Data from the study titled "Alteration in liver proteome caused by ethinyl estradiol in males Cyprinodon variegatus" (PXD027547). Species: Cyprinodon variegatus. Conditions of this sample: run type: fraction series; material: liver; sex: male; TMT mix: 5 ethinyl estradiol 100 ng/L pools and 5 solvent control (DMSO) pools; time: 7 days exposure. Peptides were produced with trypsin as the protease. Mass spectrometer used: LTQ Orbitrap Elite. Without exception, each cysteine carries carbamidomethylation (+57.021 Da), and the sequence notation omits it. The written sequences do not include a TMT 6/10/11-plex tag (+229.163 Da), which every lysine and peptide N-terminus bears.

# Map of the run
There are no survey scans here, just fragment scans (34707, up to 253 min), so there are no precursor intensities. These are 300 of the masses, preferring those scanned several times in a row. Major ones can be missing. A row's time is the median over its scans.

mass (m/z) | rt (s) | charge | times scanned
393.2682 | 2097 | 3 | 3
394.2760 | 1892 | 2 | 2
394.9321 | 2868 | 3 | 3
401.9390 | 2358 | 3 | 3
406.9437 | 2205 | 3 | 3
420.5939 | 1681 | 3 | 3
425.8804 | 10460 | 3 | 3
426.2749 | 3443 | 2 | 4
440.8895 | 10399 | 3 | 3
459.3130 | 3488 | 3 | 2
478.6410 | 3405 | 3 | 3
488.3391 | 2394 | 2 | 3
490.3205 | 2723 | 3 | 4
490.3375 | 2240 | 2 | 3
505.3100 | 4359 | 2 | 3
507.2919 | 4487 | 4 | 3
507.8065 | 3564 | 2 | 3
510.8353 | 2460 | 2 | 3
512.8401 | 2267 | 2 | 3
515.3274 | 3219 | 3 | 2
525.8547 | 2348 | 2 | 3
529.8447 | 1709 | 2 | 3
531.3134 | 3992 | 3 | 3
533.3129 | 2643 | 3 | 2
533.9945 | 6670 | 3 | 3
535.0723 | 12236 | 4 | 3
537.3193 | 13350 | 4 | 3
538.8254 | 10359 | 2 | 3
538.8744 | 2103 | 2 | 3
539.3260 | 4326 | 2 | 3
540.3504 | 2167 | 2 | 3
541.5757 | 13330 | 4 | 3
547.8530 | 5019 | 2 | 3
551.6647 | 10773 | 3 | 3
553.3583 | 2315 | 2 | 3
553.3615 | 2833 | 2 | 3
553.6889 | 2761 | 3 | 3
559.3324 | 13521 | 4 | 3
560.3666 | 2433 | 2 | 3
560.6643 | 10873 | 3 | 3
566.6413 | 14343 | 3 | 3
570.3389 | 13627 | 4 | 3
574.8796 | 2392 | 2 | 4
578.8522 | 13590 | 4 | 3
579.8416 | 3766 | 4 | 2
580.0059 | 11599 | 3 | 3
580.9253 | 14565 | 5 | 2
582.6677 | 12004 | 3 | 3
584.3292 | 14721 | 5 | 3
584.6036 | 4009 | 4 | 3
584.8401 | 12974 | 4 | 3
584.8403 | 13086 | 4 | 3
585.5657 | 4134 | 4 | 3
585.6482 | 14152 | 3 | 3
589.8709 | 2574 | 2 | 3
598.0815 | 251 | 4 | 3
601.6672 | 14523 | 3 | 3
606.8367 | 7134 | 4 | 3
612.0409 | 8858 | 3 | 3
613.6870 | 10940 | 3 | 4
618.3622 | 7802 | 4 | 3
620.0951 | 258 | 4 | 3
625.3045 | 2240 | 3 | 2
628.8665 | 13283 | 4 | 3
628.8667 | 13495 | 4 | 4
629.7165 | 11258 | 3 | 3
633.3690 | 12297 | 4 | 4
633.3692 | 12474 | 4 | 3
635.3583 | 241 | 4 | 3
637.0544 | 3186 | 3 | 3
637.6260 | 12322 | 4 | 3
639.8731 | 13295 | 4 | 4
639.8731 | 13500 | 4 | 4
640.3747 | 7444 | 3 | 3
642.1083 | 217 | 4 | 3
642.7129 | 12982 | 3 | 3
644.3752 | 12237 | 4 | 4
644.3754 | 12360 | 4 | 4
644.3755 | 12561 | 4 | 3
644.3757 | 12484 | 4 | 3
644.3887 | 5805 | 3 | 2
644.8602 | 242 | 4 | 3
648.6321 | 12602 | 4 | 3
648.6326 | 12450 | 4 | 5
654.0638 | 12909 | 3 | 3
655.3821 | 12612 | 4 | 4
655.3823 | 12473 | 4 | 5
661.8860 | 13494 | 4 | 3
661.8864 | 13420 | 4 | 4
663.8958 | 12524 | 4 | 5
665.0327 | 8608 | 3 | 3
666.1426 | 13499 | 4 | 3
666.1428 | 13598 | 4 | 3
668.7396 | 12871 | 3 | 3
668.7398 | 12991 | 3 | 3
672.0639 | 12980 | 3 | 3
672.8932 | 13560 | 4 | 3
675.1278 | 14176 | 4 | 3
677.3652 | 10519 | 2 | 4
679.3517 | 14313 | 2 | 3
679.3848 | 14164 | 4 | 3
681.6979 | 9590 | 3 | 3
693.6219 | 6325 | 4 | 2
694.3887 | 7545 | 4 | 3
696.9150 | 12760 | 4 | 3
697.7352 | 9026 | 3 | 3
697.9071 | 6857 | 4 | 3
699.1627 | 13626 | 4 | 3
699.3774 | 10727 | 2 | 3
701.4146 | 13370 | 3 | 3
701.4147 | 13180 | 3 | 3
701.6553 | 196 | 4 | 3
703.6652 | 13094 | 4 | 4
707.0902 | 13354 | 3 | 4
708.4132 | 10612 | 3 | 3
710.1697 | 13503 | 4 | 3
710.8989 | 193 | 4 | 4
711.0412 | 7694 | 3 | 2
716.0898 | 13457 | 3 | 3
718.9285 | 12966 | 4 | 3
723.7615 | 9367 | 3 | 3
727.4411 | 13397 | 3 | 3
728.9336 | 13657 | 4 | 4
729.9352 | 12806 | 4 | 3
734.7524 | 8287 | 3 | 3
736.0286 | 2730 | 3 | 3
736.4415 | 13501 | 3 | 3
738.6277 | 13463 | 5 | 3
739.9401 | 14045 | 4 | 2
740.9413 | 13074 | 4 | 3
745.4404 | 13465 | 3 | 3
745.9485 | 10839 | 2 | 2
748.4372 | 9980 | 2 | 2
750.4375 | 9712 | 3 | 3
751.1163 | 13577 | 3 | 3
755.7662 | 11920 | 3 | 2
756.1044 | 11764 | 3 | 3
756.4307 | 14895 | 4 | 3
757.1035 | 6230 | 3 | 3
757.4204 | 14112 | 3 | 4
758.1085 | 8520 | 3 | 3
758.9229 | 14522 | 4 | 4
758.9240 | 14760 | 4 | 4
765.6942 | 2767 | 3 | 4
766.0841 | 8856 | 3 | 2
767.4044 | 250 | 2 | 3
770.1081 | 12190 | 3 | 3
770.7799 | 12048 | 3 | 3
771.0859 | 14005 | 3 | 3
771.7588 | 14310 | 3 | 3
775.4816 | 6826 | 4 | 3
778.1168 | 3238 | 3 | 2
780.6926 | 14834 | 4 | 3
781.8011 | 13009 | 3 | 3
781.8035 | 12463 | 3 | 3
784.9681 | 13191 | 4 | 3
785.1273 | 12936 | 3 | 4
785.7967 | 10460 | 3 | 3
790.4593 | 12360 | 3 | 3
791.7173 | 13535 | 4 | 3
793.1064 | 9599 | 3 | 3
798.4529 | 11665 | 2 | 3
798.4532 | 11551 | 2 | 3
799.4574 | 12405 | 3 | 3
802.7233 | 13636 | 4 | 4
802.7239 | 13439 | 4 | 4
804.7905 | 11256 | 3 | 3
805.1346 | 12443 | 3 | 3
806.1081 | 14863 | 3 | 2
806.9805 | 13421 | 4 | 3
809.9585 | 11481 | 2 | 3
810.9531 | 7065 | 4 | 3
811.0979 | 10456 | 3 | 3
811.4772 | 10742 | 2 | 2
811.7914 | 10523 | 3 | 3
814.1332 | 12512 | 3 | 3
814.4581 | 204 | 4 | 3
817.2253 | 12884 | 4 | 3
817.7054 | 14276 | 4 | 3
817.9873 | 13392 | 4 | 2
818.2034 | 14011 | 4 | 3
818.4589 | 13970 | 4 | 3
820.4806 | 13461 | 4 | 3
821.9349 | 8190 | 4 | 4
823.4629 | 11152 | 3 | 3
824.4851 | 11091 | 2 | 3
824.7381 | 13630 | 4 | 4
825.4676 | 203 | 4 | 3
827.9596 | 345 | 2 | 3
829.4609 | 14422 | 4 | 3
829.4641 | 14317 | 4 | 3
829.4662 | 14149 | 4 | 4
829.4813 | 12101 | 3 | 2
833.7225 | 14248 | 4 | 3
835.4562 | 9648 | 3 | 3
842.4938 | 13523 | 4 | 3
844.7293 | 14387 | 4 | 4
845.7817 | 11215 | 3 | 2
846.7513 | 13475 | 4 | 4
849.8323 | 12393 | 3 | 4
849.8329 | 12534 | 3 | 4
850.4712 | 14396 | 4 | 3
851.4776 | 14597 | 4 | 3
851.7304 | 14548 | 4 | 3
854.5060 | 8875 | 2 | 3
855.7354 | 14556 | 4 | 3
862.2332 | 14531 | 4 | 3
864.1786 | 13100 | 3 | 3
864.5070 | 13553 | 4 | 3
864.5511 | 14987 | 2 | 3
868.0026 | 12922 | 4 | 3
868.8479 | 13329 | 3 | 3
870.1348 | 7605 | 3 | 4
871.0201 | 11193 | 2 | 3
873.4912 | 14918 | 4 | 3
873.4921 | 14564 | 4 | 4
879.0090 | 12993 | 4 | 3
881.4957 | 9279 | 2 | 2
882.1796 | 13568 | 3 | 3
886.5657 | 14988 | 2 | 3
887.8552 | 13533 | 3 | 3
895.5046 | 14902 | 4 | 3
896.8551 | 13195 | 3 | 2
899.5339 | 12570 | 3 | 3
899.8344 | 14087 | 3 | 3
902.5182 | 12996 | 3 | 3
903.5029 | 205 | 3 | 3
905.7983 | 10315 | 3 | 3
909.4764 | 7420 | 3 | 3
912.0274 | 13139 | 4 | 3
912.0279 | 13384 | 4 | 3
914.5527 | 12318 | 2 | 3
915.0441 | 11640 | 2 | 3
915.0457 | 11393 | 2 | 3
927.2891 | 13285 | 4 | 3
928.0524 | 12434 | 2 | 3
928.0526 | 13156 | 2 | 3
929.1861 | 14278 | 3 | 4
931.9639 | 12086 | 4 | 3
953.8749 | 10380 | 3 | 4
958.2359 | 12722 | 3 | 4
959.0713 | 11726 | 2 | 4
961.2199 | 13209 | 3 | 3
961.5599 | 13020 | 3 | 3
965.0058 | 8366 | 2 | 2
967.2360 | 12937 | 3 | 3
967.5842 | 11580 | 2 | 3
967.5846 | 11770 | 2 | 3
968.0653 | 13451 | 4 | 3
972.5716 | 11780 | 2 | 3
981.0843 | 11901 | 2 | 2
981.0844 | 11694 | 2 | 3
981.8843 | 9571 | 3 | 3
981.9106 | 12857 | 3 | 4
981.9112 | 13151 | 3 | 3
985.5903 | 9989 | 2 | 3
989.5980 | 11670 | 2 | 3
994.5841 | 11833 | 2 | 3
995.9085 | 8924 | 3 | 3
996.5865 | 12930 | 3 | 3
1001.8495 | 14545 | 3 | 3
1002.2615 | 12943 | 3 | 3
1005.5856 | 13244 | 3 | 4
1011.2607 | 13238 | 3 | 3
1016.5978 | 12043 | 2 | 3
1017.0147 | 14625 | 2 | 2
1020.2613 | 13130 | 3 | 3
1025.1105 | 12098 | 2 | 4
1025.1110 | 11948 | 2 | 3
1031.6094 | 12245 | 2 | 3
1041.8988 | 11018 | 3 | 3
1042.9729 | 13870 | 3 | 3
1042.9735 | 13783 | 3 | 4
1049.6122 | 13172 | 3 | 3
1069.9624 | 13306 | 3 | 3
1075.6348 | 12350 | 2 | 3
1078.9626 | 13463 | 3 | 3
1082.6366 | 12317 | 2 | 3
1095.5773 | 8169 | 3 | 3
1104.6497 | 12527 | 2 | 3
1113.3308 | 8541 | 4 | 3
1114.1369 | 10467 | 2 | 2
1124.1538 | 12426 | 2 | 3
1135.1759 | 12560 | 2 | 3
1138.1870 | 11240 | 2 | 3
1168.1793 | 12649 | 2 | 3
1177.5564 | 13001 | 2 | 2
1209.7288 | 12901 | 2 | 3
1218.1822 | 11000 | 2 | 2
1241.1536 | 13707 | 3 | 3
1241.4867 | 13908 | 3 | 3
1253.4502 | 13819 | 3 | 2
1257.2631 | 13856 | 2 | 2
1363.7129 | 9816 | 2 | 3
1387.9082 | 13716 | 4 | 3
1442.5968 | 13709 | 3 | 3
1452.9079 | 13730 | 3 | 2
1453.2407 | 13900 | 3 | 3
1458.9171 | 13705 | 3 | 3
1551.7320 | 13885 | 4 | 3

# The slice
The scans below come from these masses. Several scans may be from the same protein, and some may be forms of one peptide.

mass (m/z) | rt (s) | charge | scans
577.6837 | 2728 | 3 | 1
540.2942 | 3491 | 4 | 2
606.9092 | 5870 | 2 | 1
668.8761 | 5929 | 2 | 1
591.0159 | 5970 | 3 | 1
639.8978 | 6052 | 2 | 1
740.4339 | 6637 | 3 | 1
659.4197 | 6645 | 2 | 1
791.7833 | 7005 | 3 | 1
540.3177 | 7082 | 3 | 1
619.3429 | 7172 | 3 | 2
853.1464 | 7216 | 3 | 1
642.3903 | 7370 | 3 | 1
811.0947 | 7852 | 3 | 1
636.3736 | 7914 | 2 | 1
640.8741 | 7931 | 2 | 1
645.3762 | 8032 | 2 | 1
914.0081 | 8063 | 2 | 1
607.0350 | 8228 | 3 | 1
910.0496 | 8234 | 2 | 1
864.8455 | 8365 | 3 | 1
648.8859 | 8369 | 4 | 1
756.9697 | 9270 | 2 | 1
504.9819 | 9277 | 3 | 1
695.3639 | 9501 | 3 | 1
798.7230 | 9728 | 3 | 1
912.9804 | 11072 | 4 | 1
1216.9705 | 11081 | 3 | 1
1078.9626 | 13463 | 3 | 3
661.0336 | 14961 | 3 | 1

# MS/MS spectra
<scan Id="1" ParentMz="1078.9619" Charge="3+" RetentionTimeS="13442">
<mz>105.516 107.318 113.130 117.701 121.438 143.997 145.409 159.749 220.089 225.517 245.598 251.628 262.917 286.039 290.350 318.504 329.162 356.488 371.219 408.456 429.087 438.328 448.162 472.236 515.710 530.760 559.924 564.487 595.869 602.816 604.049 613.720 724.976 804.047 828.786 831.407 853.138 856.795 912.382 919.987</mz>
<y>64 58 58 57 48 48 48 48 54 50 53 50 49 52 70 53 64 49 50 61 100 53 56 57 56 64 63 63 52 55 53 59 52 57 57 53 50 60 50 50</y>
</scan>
Ion assignments: no assignments
Best candidate: no peptide assigned

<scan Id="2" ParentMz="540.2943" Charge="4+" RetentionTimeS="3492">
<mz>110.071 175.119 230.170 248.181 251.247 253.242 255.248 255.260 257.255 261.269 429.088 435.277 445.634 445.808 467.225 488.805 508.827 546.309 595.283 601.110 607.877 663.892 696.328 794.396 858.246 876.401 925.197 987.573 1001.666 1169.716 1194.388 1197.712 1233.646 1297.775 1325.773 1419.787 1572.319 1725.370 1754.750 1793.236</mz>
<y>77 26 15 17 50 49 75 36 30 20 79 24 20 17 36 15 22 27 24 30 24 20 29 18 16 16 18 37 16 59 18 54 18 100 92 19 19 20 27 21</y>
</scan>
Ion assignments: [(175.119, "y1"), (467.225, "y3"), (595.283, "y4"), (696.328, "y5"), (546.309, "b3"), (987.573, "b7"), (1197.712, "b9"), (1325.773, "b10"), (1169.716, "a9"), (1297.775, "a10"), (110.071, "imm H"), (230.170, "cleaved tag")]
Best candidate: STQVSVRPLQHTQYER
ID confidence: 0.99
Source protein: Dolichyl-diphosphooligosaccharide--protein glycosyltransferase 48 kDa subunit (A0A3Q2FLN6)

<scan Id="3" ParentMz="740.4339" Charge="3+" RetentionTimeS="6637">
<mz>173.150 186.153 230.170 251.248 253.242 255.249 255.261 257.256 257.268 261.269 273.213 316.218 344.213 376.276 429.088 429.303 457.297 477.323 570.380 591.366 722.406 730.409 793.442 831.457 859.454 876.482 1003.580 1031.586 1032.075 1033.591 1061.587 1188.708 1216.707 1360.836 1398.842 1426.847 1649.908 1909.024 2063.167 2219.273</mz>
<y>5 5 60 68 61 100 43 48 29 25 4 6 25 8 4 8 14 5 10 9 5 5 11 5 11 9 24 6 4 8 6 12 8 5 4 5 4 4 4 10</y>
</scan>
Ion assignments: [(376.276, "y1"), (477.323, "y2"), (591.366, "y3"), (722.406, "y4"), (793.442, "y5"), (1003.580, "y7"), (1360.836, "y8"), (1649.908, "y10"), (344.213, "b1"), (457.297, "b2"), (570.380, "b3"), (730.409, "b4"), (859.454, "b5"), (1216.707, "b6"), (1426.847, "b8"), (316.218, "a1"), (429.303, "a2"), (831.457, "a5"), (1188.708, "a6"), (2219.273, "precursor"), (230.170, "cleaved tag")]
Best candidate: NILCEKPLAMNTK
ID confidence: 0.99
Source protein: Trans-1,2-dihydrobenzene-1,2-diol dehydrogenase (A0A3Q2DB55)

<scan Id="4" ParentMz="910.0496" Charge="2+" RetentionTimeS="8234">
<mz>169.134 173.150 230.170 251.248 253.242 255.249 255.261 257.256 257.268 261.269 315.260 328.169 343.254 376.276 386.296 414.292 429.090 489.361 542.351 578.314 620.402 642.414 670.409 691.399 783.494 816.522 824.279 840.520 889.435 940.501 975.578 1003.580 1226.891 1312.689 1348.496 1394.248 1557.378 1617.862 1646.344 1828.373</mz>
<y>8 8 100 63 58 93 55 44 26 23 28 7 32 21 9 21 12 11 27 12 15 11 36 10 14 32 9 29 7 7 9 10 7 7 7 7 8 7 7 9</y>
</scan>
Ion assignments: [(376.276, "y1"), (489.361, "y2"), (620.402, "y3"), (816.522, "y5"), (343.254, "b1"), (414.292, "b2"), (542.351, "b3"), (670.409, "b4"), (783.494, "b5"), (840.520, "b6"), (1003.580, "b7"), (315.260, "a1"), (386.296, "a2"), (642.414, "a4"), (975.578, "a7"), (328.169, "int PVM"), (230.170, "cleaved tag")]
Best candidate: IAQQIGYPVMIK
ID confidence: 0.99
Source protein: Propionyl-CoA carboxylase alpha chain, mitochondrial (A0A3Q2E016)

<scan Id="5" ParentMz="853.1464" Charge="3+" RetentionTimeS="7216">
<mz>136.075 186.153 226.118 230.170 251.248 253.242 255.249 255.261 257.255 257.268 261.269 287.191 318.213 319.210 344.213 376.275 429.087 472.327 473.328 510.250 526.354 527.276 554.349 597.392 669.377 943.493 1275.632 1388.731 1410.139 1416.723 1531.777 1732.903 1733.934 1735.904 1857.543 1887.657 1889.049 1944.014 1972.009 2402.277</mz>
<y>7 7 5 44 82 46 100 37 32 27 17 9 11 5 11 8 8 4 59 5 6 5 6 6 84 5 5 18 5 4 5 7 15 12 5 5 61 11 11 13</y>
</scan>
Ion assignments: [(376.275, "y1"), (473.328, "y2"), (1889.049, "y14"), (287.191, "b1"), (344.213, "b2"), (554.349, "b4"), (669.377, "b5"), (1972.009, "b16"), (526.354, "a4"), (1944.014, "a16"), (527.276, "int PCLR"), (136.075, "imm Y"), (230.170, "cleaved tag")]
Best candidate: GGPLDPCLRPQVTTYSIPK
ID confidence: 0.90
Source protein: Fatty-acid amide hydrolase 1 (A0A3Q2CBK4)

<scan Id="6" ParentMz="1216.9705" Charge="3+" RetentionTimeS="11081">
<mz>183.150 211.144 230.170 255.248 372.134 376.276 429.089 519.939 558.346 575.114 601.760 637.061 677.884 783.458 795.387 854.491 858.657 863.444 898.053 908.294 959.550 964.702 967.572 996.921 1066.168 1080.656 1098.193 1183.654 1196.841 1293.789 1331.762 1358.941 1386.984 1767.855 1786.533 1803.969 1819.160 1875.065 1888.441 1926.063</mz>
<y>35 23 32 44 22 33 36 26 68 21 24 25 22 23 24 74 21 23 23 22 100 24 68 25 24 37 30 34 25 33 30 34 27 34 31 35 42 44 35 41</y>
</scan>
Ion assignments: [(376.276, "y1"), (959.550, "y6"), (558.346, "b3"), (783.458, "b5"), (854.491, "b6"), (967.572, "b7"), (1080.656, "b8"), (372.134, "int NPC"), (230.170, "cleaved tag")]
Best candidate: TNLPQALLNYDCSNPIFGQTVNPCNVLK
ID confidence: 0.90
Source protein: Fatty-acid amide hydrolase 1 (A0A3Q2CBK4)

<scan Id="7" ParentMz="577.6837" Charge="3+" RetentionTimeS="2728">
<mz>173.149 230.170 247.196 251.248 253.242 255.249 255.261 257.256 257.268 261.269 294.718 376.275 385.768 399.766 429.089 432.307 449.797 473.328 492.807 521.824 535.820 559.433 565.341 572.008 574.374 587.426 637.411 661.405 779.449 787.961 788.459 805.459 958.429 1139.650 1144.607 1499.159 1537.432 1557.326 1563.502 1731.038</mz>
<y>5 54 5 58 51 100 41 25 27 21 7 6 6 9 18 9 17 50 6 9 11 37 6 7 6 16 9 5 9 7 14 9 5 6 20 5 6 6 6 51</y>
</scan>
Ion assignments: [(376.275, "y1"), (473.328, "y2"), (574.374, "y3"), (661.405, "y4"), (805.459, "y6"), (1144.607, "y9"), (587.426, "b1"), (399.766, "b3 2+"), (535.820, "b6 2+"), (1139.650, "b7-H2O"), (559.433, "a1"), (572.008, "precursor-NH3 3+"), (1731.038, "precursor"), (230.170, "cleaved tag")]
Best candidate: KPNQGSSTPK
ID confidence: 0.99
Source protein: Heterogeneous nuclear ribonucleoprotein Ub (A0A3Q2CDJ7)

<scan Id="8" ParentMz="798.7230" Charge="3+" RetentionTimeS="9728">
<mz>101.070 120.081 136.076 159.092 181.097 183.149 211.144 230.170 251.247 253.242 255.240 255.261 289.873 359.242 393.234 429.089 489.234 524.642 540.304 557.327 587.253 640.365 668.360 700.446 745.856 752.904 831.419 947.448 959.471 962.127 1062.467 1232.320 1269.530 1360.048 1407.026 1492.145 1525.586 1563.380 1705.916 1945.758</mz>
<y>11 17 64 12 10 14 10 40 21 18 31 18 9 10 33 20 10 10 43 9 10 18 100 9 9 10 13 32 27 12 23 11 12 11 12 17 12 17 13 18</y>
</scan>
Ion assignments: [(359.242, "y3"), (947.448, "y7"), (1062.467, "y8"), (393.234, "b1"), (540.304, "b2"), (668.360, "b3"), (831.419, "b4"), (959.471, "b5"), (640.365, "a3"), (183.149, "int PL-CO"), (211.144, "int PL"), (489.234, "int PLYD"), (101.070, "imm Q"), (120.081, "imm F"), (136.076, "imm Y"), (159.092, "imm W"), (230.170, "cleaved tag")]
Best candidate: YFQYQPLYDWNQCLAR
ID confidence: 0.99
Source protein: Hydroxy-delta-5-steroid dehydrogenase, 3 beta- and steroid delta-isomerase (A0A3Q2E282)

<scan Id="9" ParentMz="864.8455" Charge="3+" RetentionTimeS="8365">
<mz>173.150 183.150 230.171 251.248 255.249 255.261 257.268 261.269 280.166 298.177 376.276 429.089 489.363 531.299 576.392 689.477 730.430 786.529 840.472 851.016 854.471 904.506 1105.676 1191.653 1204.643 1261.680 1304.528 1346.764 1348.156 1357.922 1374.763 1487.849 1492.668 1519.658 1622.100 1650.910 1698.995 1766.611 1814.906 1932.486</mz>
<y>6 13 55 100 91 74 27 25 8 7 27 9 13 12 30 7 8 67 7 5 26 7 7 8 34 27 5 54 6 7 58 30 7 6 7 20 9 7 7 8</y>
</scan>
Ion assignments: [(376.276, "y1"), (489.363, "y2"), (576.392, "y3"), (689.477, "y4"), (786.529, "y5"), (1105.676, "y8"), (531.299, "b3"), (1261.680, "b8"), (1374.763, "b9"), (1487.849, "b10"), (1650.910, "b11"), (854.471, "b12 2+"), (1346.764, "a9"), (280.166, "int PIS-H2O"), (298.177, "int PIS"), (230.171, "cleaved tag")]
Best candidate: SVDSNKDGLLYGVPISIK
ID confidence: 0.99
Source protein: Fatty-acid amide hydrolase 1 (A0A3Q2CBK4)

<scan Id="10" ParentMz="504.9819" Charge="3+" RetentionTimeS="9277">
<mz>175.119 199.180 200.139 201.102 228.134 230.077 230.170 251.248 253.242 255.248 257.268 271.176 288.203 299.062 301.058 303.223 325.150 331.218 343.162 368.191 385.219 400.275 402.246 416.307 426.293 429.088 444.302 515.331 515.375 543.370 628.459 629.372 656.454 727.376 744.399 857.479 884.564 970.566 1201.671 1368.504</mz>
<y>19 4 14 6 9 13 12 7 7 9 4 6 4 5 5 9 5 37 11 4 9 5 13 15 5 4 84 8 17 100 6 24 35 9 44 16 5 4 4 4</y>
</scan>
Ion assignments: [(175.119, "y1"), (288.203, "y2"), (402.246, "y3"), (515.331, "y4"), (629.372, "y5"), (744.399, "y6"), (857.479, "y7"), (970.566, "y8"), (331.218, "b1"), (444.302, "b2"), (543.370, "b3"), (656.454, "b4"), (884.564, "b6"), (271.176, "y2-NH3"), (385.219, "y3-NH3"), (727.376, "y6-NH3"), (426.293, "b2-H2O"), (303.223, "a1"), (416.307, "a2"), (515.375, "a3"), (628.459, "a4"), (200.139, "int NL-CO"), (228.134, "int NL"), (230.077, "int DN"), (343.162, "int LDN"), (230.170, "cleaved tag")]
Best candidate: TLVLLDNLNIR
ID confidence: 0.99
Source protein: Dolichyl-diphosphooligosaccharide--protein glycosyltransferase 48 kDa subunit (A0A3Q2FLN6)

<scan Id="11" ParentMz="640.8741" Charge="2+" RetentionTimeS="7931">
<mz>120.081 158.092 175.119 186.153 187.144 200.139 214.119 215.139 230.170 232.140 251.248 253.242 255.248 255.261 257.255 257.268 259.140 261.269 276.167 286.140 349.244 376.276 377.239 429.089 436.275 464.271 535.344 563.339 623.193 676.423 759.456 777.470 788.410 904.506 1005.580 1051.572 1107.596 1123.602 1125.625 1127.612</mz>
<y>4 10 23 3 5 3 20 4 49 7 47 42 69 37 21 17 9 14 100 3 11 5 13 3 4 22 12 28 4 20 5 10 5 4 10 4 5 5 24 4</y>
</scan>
Ion assignments: [(175.119, "y1"), (276.167, "y2"), (904.506, "y8"), (377.239, "b1"), (464.271, "b2"), (563.339, "b3"), (676.423, "b4"), (777.470, "b5"), (1005.580, "b7"), (158.092, "y1-NH3"), (259.140, "y2-NH3"), (759.456, "b5-H2O"), (349.244, "a1"), (436.275, "a2"), (535.344, "a3"), (187.144, "int LT-CO"), (215.139, "int LT"), (120.081, "imm F"), (230.170, "cleaved tag")]
Best candidate: FSVLTLDTR
ID confidence: 0.99
Source protein: Leukotriene A(4) hydrolase (A0A3Q2DFS8)

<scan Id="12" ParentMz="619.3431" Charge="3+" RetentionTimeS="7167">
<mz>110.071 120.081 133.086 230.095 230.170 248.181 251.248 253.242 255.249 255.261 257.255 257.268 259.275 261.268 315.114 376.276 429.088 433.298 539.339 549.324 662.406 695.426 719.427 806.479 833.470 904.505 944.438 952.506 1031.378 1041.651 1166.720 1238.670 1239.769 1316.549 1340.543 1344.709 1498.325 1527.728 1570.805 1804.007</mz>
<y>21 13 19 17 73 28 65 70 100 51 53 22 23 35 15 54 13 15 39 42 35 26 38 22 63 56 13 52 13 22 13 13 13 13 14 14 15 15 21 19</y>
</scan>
Ion assignments: [(376.276, "y1"), (539.339, "y2"), (695.426, "y4"), (952.506, "y6"), (549.324, "b3"), (662.406, "b4"), (719.427, "b5"), (833.470, "b6"), (904.505, "b7"), (315.114, "int PCG"), (120.081, "imm F"), (230.170, "cleaved tag")]
Best candidate: ATFLGNAPCGVYK
ID confidence: 0.99
Source protein: Large ribosomal subunit protein mL46 (A0A3Q2ED49)

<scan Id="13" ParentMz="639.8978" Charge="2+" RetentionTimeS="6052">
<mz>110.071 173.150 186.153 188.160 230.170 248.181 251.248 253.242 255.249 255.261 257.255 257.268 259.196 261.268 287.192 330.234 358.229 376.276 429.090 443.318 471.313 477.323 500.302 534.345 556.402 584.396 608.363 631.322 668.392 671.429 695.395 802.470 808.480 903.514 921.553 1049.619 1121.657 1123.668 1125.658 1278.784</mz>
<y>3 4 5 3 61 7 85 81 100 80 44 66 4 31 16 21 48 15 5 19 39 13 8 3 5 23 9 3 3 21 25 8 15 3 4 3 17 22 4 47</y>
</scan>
Ion assignments: [(376.276, "y1"), (477.323, "y2"), (608.363, "y3"), (695.395, "y4"), (808.480, "y5"), (287.192, "b1"), (358.229, "b2"), (471.313, "b3"), (584.396, "b4"), (671.429, "b5"), (802.470, "b6"), (903.514, "b7"), (259.196, "a1"), (330.234, "a2"), (443.318, "a3"), (556.402, "a4"), (1278.784, "precursor"), (230.170, "cleaved tag")]
Best candidate: GAIISMTK
ID confidence: 0.99
Source protein: Hydroxysteroid (17-beta) dehydrogenase 14 (A0A3Q2D2X1)

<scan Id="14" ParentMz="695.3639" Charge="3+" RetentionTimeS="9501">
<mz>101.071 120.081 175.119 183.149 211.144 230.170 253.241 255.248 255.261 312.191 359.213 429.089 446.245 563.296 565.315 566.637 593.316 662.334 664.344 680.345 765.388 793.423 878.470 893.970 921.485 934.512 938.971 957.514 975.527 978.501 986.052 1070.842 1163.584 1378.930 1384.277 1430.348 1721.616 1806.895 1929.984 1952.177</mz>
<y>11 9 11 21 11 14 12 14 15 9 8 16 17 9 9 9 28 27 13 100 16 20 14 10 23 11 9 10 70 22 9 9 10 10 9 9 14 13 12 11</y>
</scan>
Ion assignments: [(175.119, "y1"), (563.296, "y5"), (664.344, "y6"), (765.388, "y7"), (878.470, "y8"), (975.527, "y9"), (1163.584, "y11"), (359.213, "b1"), (446.245, "b2"), (593.316, "b3"), (680.345, "b4"), (793.423, "b5"), (921.485, "b6"), (978.501, "b7"), (957.514, "y9-H2O"), (662.334, "b4-H2O"), (565.315, "a3"), (183.149, "int PL-CO"), (211.144, "int PL"), (312.191, "int PLT"), (101.071, "imm Q"), (120.081, "imm F"), (230.170, "cleaved tag")]
Best candidate: ESFSLQGMPLTTGLMSR
ID confidence: 0.99
Source protein: Fatty acid amide hydrolase 2b (A0A3Q2D1K6)

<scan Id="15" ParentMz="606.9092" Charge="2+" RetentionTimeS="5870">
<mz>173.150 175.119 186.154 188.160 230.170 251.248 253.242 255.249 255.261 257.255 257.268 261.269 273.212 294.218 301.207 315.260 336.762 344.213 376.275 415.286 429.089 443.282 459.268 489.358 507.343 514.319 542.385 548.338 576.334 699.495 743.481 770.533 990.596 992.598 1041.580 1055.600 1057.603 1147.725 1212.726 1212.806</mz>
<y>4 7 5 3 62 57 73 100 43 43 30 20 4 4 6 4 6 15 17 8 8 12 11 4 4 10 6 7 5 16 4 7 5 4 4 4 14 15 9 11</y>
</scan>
Ion assignments: no assignments
Best candidate: no confident match

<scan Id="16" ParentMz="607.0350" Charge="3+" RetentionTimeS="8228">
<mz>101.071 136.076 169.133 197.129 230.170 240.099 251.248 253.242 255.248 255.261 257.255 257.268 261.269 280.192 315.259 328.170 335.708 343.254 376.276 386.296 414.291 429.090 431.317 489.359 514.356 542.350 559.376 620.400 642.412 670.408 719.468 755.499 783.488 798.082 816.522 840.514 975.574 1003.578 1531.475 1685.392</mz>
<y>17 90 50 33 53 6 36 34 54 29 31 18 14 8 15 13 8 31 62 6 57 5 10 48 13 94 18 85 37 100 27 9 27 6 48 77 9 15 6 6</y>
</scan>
Same neutral mass as scan 4, at another charge and at about the same time. Recurring here: that scan's b4, b5, b6, b7, y1, y2, y3 and y5.
Ion assignments: [(376.276, "y1"), (489.359, "y2"), (620.400, "y3"), (719.468, "y4"), (816.522, "y5"), (343.254, "b1"), (414.291, "b2"), (542.350, "b3"), (670.408, "b4"), (783.488, "b5"), (840.514, "b6"), (1003.578, "b7"), (315.259, "a1"), (386.296, "a2"), (514.356, "a3"), (642.412, "a4"), (755.499, "a5"), (169.133, "int PV-CO"), (197.129, "int PV"), (328.170, "int PVM"), (101.071, "imm Q"), (136.076, "imm Y"), (230.170, "cleaved tag")]
Best candidate: IAQQIGYPVMIK
ID confidence: 0.99
Source protein: Propionyl-CoA carboxylase alpha chain, mitochondrial (A0A3Q2E016)

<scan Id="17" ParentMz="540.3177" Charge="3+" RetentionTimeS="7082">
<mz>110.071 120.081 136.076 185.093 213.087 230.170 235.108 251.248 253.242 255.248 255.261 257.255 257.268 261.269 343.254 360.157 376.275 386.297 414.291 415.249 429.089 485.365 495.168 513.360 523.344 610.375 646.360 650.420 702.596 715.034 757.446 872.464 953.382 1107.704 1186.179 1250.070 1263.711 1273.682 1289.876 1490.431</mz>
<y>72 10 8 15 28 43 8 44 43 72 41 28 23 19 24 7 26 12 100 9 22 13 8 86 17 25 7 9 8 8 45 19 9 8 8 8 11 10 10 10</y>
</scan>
Ion assignments: [(376.275, "y1"), (523.344, "y2"), (610.375, "y3"), (757.446, "y4"), (872.464, "y5"), (343.254, "b1"), (414.291, "b2"), (513.360, "b3"), (650.420, "b4"), (386.297, "a2"), (485.365, "a3"), (185.093, "int PD-CO"), (213.087, "int PD"), (235.108, "int FS"), (360.157, "int PDF"), (110.071, "imm H"), (120.081, "imm F"), (230.170, "cleaved tag")]
Best candidate: LAVHPDFSFK
ID confidence: 0.99
Source protein: Oxidoreductase NAD-binding domain-containing protein 1 (A0A3Q2E1F3)

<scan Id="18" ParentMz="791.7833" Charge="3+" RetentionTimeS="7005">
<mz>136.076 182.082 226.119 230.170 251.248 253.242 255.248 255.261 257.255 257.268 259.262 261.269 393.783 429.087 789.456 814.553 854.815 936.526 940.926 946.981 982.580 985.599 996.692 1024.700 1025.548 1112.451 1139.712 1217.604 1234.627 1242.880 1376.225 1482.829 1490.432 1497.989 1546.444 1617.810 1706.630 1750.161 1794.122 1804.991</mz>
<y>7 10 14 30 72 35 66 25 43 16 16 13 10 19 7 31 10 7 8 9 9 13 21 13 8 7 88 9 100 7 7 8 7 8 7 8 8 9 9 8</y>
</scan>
Ion assignments: [(182.082, "y1"), (1234.627, "y10"), (814.553, "b4"), (1024.700, "b6"), (1139.712, "b7"), (1217.604, "y10-NH3"), (996.692, "a6"), (136.076, "imm Y"), (230.170, "cleaved tag")]
Best candidate: LKGGPLDPCLRPQVTTY
ID confidence: 0.75
Source protein: Fatty-acid amide hydrolase 1 (A0A3Q2CBK4), if the peptide is right

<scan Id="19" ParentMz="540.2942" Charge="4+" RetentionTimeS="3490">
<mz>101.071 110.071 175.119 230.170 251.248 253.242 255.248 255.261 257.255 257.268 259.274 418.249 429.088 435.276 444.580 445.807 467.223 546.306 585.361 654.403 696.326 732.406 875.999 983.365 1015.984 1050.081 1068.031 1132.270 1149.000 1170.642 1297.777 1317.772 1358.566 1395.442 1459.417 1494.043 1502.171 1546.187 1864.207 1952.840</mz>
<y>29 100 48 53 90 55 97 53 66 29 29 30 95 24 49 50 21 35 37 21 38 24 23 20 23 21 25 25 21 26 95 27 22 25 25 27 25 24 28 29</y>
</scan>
Same precursor as scan 2 and at about the same time. Recurring here: scan 2's b3, y1, y3 and y5.
Ion assignments: [(175.119, "y1"), (467.223, "y3"), (696.326, "y5"), (418.249, "b2"), (546.306, "b3"), (732.406, "b5"), (101.071, "imm Q"), (110.071, "imm H"), (230.170, "cleaved tag")]
Best candidate: STQVSVRPLQHTQYER
ID confidence: 0.80
Source protein: Dolichyl-diphosphooligosaccharide--protein glycosyltransferase 48 kDa subunit (A0A3Q2FLN6), if the peptide is right

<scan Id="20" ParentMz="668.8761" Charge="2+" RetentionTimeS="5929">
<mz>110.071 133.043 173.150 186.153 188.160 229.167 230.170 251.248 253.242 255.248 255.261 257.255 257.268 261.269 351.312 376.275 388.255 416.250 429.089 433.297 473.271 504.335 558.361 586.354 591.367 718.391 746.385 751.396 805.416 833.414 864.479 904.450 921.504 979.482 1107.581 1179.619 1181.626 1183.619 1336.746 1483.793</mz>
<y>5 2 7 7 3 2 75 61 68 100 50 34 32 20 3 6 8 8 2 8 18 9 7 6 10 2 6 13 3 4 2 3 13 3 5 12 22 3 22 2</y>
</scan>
Ion assignments: [(376.275, "y1"), (433.297, "y2"), (504.335, "y3"), (591.367, "y4"), (751.396, "y5"), (864.479, "y6"), (921.504, "y7"), (416.250, "b1"), (473.271, "b2"), (586.354, "b3"), (746.385, "b4"), (833.414, "b5"), (904.450, "b6"), (388.255, "a1"), (558.361, "a3"), (718.391, "a4"), (1336.746, "precursor"), (133.043, "imm C(cam)"), (230.170, "cleaved tag")]
Best candidate: WGICSAGK
ID confidence: 0.99
Source protein: Trans-1,2-dihydrobenzene-1,2-diol dehydrogenase (A0A3Q2DB55)

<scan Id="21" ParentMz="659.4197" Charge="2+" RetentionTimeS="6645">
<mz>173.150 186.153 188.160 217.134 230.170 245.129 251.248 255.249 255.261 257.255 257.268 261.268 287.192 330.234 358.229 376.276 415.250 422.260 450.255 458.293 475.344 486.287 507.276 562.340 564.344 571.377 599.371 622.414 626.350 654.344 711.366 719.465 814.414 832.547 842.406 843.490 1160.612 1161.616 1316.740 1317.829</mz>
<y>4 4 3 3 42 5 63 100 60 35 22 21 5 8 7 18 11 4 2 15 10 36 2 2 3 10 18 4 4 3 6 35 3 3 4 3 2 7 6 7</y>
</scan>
Ion assignments: [(376.276, "y1"), (475.344, "y2"), (622.414, "y3"), (719.465, "y4"), (832.547, "y5"), (358.229, "b1"), (415.250, "b2"), (486.287, "b3"), (599.371, "b4"), (843.490, "b6"), (330.234, "a1"), (458.293, "a3"), (571.377, "a4"), (1317.829, "precursor"), (230.170, "cleaved tag")]
Best candidate: QGAIPFVK
ID confidence: 0.99
Source protein: Fatty-acid amide hydrolase 1 (A0A3Q2CBK4)
Probable second peptide in the scan: GYGFGMVK/2 at m/z 658.88, with b2 450.255, b3 507.276, b4 654.344, b5 711.366, b6 842.406

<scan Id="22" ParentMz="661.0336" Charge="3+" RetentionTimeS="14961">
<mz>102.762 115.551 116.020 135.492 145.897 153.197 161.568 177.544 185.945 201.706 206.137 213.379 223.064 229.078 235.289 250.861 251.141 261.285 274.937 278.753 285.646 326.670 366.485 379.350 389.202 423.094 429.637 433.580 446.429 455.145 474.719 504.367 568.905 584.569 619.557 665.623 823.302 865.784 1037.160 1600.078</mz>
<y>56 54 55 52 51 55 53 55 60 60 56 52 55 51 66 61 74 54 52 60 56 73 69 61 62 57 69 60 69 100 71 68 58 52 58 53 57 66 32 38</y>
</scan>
Ion assignments: no assignments
Best candidate: unknown

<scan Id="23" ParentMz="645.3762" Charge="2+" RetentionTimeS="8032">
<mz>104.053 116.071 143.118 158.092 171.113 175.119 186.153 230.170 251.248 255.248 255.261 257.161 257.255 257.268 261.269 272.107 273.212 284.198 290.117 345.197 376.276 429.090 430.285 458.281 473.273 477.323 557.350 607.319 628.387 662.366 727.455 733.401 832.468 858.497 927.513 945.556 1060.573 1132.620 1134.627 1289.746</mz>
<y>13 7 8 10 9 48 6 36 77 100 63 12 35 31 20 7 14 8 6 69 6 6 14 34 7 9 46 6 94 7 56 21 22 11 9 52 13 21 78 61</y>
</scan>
Ion assignments: [(175.119, "y1"), (662.366, "y6"), (733.401, "y7"), (832.468, "y8"), (945.556, "y9"), (345.197, "b1"), (458.281, "b2"), (557.350, "b3"), (628.387, "b4"), (727.455, "b5"), (858.497, "b6"), (158.092, "y1-NH3"), (257.161, "y2-NH3"), (927.513, "b7-H2O"), (430.285, "a2"), (1289.746, "precursor"), (143.118, "int VA-CO"), (171.113, "int VA"), (272.107, "int MSA-H2O"), (284.198, "int LVA"), (290.117, "int MSA"), (104.053, "imm M"), (230.170, "cleaved tag")]
Best candidate: DLVAVMSAVR
ID confidence: 0.99
Source protein: Leukotriene A(4) hydrolase (A0A3Q2DFS8)

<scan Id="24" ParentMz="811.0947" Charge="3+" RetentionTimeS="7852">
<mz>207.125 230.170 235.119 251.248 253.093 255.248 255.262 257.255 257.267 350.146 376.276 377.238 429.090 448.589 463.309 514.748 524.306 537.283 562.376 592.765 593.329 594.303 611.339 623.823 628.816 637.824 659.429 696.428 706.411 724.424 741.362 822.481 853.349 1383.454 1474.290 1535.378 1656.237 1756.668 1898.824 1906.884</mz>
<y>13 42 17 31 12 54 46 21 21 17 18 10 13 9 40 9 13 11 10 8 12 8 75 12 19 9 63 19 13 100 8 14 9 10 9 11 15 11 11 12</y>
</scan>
Ion assignments: [(376.276, "y1"), (463.309, "y2"), (562.376, "y3"), (659.429, "y4"), (377.238, "b1"), (524.306, "b2"), (611.339, "b3"), (724.424, "b4"), (537.283, "b7 2+"), (594.303, "b9 2+"), (637.824, "b10 2+"), (593.329, "b3-H2O"), (706.411, "b4-H2O"), (628.816, "b10-H2O 2+"), (696.428, "a4"), (207.125, "int PH-CO"), (235.119, "int PH"), (253.093, "int HD"), (350.146, "int PHD"), (230.170, "cleaved tag")]
Best candidate: FFSIPHDGGSAYTYPVSK
ID confidence: 0.99
Source protein: Fatty acid amide hydrolase 2b (A0A3Q2D1K6)

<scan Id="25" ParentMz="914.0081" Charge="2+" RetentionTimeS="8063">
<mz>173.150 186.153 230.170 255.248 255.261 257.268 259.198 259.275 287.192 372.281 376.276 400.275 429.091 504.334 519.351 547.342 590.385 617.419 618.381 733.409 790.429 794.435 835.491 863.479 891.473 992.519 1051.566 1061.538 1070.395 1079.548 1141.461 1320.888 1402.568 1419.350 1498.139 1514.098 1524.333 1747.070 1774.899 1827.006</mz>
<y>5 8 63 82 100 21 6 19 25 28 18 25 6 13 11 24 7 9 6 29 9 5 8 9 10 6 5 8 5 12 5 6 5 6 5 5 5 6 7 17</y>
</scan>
Ion assignments: [(376.276, "y1"), (504.334, "y2"), (617.419, "y3"), (835.491, "y5"), (287.192, "b1"), (400.275, "b2"), (547.342, "b3"), (618.381, "b4"), (733.409, "b5"), (790.429, "b6"), (891.473, "b7"), (992.519, "b8"), (1079.548, "b9"), (1061.538, "b9-H2O"), (259.198, "a1"), (372.281, "a2"), (519.351, "a3"), (590.385, "a4"), (863.479, "a7"), (1051.566, "a9"), (1827.006, "precursor"), (230.170, "cleaved tag")]
Best candidate: GLFADGTTSMLQK
ID confidence: 0.99
Source protein: Fatty-acid amide hydrolase 1 (A0A3Q2CBK4)

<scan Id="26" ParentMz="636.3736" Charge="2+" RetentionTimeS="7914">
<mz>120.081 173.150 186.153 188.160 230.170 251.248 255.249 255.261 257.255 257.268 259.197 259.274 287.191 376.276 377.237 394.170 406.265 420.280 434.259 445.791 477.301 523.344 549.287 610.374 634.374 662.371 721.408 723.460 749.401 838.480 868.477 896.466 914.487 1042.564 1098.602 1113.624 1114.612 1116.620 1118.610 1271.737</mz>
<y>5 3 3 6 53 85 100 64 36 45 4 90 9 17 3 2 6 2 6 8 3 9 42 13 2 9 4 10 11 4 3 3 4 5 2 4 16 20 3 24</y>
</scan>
Ion assignments: [(376.276, "y1"), (523.344, "y2"), (610.374, "y3"), (723.460, "y4"), (838.480, "y5"), (287.191, "b1"), (434.259, "b2"), (549.287, "b3"), (662.371, "b4"), (749.401, "b5"), (896.466, "b6"), (259.197, "a1"), (406.265, "a2"), (634.374, "a4"), (721.408, "a5"), (868.477, "a6"), (1271.737, "precursor"), (120.081, "imm F"), (230.170, "cleaved tag")]
Best candidate: GFDLSFK
ID confidence: 0.99
Source protein: Dolichyl-diphosphooligosaccharide--protein glycosyltransferase 48 kDa subunit (A0A3Q2FLN6)

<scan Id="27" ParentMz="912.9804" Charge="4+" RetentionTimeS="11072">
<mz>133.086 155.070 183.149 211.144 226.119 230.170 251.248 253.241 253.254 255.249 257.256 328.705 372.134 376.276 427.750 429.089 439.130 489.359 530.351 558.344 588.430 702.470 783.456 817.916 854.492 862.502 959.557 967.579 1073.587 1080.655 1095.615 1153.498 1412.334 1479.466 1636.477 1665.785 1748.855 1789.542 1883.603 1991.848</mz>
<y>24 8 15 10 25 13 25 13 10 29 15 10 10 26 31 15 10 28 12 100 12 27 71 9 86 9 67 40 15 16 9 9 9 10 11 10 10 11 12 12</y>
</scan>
Same neutral mass as scan 6, in a different charge state and at about the same time. Shared peaks include that scan's b3, b5, b6, b7, b8, y1 and y6.
Ion assignments: [(376.276, "y1"), (489.359, "y2"), (588.430, "y3"), (702.470, "y4"), (862.502, "y5"), (959.557, "y6"), (1073.587, "y7"), (558.344, "b3"), (783.456, "b5"), (854.492, "b6"), (967.579, "b7"), (1080.655, "b8"), (530.351, "a3"), (183.149, "int LP-CO"), (211.144, "int LP"), (226.119, "int PQ"), (372.134, "int NPC"), (439.130, "int YDC"), (230.170, "cleaved tag")]
Best candidate: TNLPQALLNYDCSNPIFGQTVNPCNVLK
ID confidence: 0.90
Source protein: Fatty-acid amide hydrolase 1 (A0A3Q2CBK4)

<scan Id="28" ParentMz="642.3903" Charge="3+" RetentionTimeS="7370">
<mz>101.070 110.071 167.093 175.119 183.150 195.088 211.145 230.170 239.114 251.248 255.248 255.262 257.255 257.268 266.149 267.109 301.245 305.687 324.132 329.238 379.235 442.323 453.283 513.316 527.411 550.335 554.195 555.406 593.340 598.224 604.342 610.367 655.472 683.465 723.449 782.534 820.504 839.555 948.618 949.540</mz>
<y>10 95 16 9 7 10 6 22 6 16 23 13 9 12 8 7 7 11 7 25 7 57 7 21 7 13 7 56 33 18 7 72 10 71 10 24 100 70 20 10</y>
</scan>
Ion assignments: [(175.119, "y1"), (513.316, "y5"), (610.367, "y6"), (305.687, "y6 2+"), (723.449, "y7"), (820.504, "y8"), (949.540, "y9"), (329.238, "b1"), (442.323, "b2"), (555.406, "b3"), (683.465, "b4"), (782.534, "b5"), (839.555, "b6"), (593.340, "y6-NH3"), (301.245, "a1"), (527.411, "a3"), (655.472, "a4"), (167.093, "int GH-CO"), (183.150, "int PL-CO"), (195.088, "int GH"), (211.145, "int PL"), (239.114, "int HE-CO"), (266.149, "int PPA"), (267.109, "int HE"), (324.132, "int GHE"), (379.235, "int LPPA"), (101.070, "imm Q"), (110.071, "imm H"), (230.170, "cleaved tag")]
Best candidate: VLIQVGHEPLPPALGR
ID confidence: 0.99
Source protein: Mitochondrial carrier homolog 2 (A0A3Q2E5F9)

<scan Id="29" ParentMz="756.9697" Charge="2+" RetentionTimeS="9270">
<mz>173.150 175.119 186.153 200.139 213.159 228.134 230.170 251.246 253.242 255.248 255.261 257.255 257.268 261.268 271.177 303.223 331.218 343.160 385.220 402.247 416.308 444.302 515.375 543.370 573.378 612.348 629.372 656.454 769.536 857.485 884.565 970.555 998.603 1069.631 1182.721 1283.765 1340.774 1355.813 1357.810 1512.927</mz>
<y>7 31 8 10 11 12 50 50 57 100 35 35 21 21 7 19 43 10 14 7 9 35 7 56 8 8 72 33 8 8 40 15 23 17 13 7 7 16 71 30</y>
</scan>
Same neutral mass as scan 10, at another charge and at about the same time. Recurring here: scan 10's b2, b3, b4, b6, y1, y3, y5 and y7.
Ion assignments: [(175.119, "y1"), (402.247, "y3"), (629.372, "y5"), (857.485, "y7"), (1069.631, "y9"), (1182.721, "y10"), (331.218, "b1"), (444.302, "b2"), (543.370, "b3"), (656.454, "b4"), (769.536, "b5"), (884.565, "b6"), (998.603, "b7"), (271.177, "y2-NH3"), (385.220, "y3-NH3"), (612.348, "y5-NH3"), (303.223, "a1"), (416.308, "a2"), (515.375, "a3"), (1512.927, "precursor"), (200.139, "int NL-CO"), (213.159, "int LV"), (228.134, "int NL"), (343.160, "int LDN"), (230.170, "cleaved tag")]
Best candidate: TLVLLDNLNIR
ID confidence: 0.99
Source protein: Dolichyl-diphosphooligosaccharide--protein glycosyltransferase 48 kDa subunit (A0A3Q2FLN6)

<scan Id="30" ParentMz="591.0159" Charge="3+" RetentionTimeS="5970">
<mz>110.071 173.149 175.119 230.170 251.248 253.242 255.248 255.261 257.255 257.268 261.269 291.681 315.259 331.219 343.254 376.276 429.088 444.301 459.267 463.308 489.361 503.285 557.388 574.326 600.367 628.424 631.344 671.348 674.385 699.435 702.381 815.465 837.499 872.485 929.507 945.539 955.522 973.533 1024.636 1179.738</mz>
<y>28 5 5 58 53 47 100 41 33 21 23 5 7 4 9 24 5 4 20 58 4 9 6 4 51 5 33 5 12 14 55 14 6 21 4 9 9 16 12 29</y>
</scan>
Ion assignments: [(376.276, "y1"), (463.308, "y2"), (600.367, "y3"), (699.435, "y4"), (343.254, "b1"), (503.285, "b2"), (574.326, "b3"), (631.344, "b4"), (702.381, "b5"), (815.465, "b6"), (872.485, "b7"), (973.533, "b8"), (291.681, "y3-H2O 2+"), (955.522, "b8-H2O"), (315.259, "a1"), (674.385, "a5"), (945.539, "a8"), (110.071, "imm H"), (230.170, "cleaved tag")]
Best candidate: LCAGALGTVVHSK
ID confidence: 0.99
Source protein: Mitochondrial carrier homolog 2 (A0A3Q2E5F9)

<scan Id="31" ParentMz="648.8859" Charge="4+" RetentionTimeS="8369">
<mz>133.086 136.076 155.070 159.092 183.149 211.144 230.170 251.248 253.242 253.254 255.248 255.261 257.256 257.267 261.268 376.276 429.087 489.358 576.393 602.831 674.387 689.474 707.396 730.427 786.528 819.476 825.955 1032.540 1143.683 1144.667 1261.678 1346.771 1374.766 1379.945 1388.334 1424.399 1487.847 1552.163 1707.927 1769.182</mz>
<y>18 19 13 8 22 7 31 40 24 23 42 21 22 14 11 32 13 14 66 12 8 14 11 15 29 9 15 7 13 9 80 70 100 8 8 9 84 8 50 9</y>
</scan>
The same neutral mass as scan 9, in a different charge state and at about the same time. Shared peaks include scan 9's b8, b9, b10, y1, y2, y3, y4 and y5.
Ion assignments: [(376.276, "y1"), (489.358, "y2"), (576.393, "y3"), (689.474, "y4"), (786.528, "y5"), (602.831, "b7 2+"), (1261.678, "b8"), (1374.766, "b9"), (1487.847, "b10"), (825.955, "b11 2+"), (1707.927, "b12"), (1346.771, "a9"), (183.149, "int PI-CO"), (211.144, "int PI"), (136.076, "imm Y"), (230.170, "cleaved tag")]
Best candidate: SVDSNKDGLLYGVPISIK
ID confidence: 0.99
Source protein: Fatty-acid amide hydrolase 1 (A0A3Q2CBK4)

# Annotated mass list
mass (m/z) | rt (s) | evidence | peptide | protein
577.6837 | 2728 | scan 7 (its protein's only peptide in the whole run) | KPNQGSSTPK | Heterogeneous nuclear ribonucleoprotein Ub (A0A3Q2CDJ7) (rests on one peptide)
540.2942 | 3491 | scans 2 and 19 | STQVSVRPLQHTQYER | Dolichyl-diphosphooligosaccharide--protein glycosyltransferase 48 kDa subunit (A0A3Q2FLN6)
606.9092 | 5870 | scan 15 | unlabelled | -
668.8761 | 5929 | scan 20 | WGICSAGK | Trans-1,2-dihydrobenzene-1,2-diol dehydrogenase (A0A3Q2DB55)
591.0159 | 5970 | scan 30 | LCAGALGTVVHSK | Mitochondrial carrier homolog 2 (A0A3Q2E5F9)
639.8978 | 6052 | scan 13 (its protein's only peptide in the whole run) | GAIISMTK | Hydroxysteroid (17-beta) dehydrogenase 14 (A0A3Q2D2X1) (rests on one peptide)
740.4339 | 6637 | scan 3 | NILCEKPLAMNTK | Trans-1,2-dihydrobenzene-1,2-diol dehydrogenase (A0A3Q2DB55)
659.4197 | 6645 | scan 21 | QGAIPFVK | Fatty-acid amide hydrolase 1 (A0A3Q2CBK4)
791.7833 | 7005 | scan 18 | LKGGPLDPCLRPQVTTY (uncertain) | Fatty-acid amide hydrolase 1 (A0A3Q2CBK4), if the peptide is right
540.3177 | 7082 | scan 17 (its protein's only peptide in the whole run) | LAVHPDFSFK | Oxidoreductase NAD-binding domain-containing protein 1 (A0A3Q2E1F3) (rests on one peptide)
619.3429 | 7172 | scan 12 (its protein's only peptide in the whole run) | ATFLGNAPCGVYK | Large ribosomal subunit protein mL46 (A0A3Q2ED49) (rests on one peptide)
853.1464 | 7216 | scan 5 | GGPLDPCLRPQVTTYSIPK | Fatty-acid amide hydrolase 1 (A0A3Q2CBK4)
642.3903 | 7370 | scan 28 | VLIQVGHEPLPPALGR | Mitochondrial carrier homolog 2 (A0A3Q2E5F9)
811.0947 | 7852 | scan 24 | FFSIPHDGGSAYTYPVSK | Fatty acid amide hydrolase 2b (A0A3Q2D1K6)
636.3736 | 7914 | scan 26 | GFDLSFK | Dolichyl-diphosphooligosaccharide--protein glycosyltransferase 48 kDa subunit (A0A3Q2FLN6)
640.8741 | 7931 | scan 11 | FSVLTLDTR | Leukotriene A(4) hydrolase (A0A3Q2DFS8)
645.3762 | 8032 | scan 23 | DLVAVMSAVR | Leukotriene A(4) hydrolase (A0A3Q2DFS8)
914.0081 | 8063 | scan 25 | GLFADGTTSMLQK | Fatty-acid amide hydrolase 1 (A0A3Q2CBK4)
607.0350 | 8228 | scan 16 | IAQQIGYPVMIK | Propionyl-CoA carboxylase alpha chain, mitochondrial (A0A3Q2E016)
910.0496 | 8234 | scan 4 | IAQQIGYPVMIK | Propionyl-CoA carboxylase alpha chain, mitochondrial (A0A3Q2E016)
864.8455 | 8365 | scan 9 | SVDSNKDGLLYGVPISIK | Fatty-acid amide hydrolase 1 (A0A3Q2CBK4)
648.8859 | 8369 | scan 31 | SVDSNKDGLLYGVPISIK | Fatty-acid amide hydrolase 1 (A0A3Q2CBK4)
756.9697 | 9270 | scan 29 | TLVLLDNLNIR | Dolichyl-diphosphooligosaccharide--protein glycosyltransferase 48 kDa subunit (A0A3Q2FLN6)
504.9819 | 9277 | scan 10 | TLVLLDNLNIR | Dolichyl-diphosphooligosaccharide--protein glycosyltransferase 48 kDa subunit (A0A3Q2FLN6)
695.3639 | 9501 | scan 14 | ESFSLQGMPLTTGLMSR | Fatty acid amide hydrolase 2b (A0A3Q2D1K6)
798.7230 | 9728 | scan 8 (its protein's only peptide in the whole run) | YFQYQPLYDWNQCLAR | Hydroxy-delta-5-steroid dehydrogenase, 3 beta- and steroid delta-isomerase (A0A3Q2E282) (rests on one peptide)
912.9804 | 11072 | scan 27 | TNLPQALLNYDCSNPIFGQTVNPCNVLK | Fatty-acid amide hydrolase 1 (A0A3Q2CBK4)
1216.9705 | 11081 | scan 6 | TNLPQALLNYDCSNPIFGQTVNPCNVLK | Fatty-acid amide hydrolase 1 (A0A3Q2CBK4)
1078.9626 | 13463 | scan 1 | unlabelled | -
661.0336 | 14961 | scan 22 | unlabelled | -

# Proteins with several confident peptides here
- Scans 2, 10, 26 and 29: 3 peptides of Dolichyl-diphosphooligosaccharide--protein glycosyltransferase 48 kDa subunit (A0A3Q2FLN6). These scans cover residues 56-66, 80-86 and 414-429 of its 465 residues. Scan 19 may belong here too.
- Scans 3 and 20: 2 peptides of Trans-1,2-dihydrobenzene-1,2-diol dehydrogenase (A0A3Q2DB55). These scans cover residues 5-12 and 92-104 of its 333 residues.
- Scans 5, 6, 9, 21, 25, 27 and 31: 5 peptides of Fatty-acid amide hydrolase 1 (A0A3Q2CBK4). These scans cover residues 114-131, 166-201, 362-374 and 377-395 of its 557 residues. Scan 18 may belong here too.
- Scans 11 and 23: 2 peptides of Leukotriene A(4) hydrolase (A0A3Q2DFS8). These scans cover residues 46-54 and 162-171 of its 611 residues.
- Scans 14 and 24: 2 peptides of Fatty acid amide hydrolase 2b (A0A3Q2D1K6). These scans cover residues 130-146 and 305-322 of its 533 residues.
- Scans 28 and 30: 2 peptides of Mitochondrial carrier homolog 2 (A0A3Q2E5F9). These scans cover residues 26-41 and 78-90 of its 301 residues.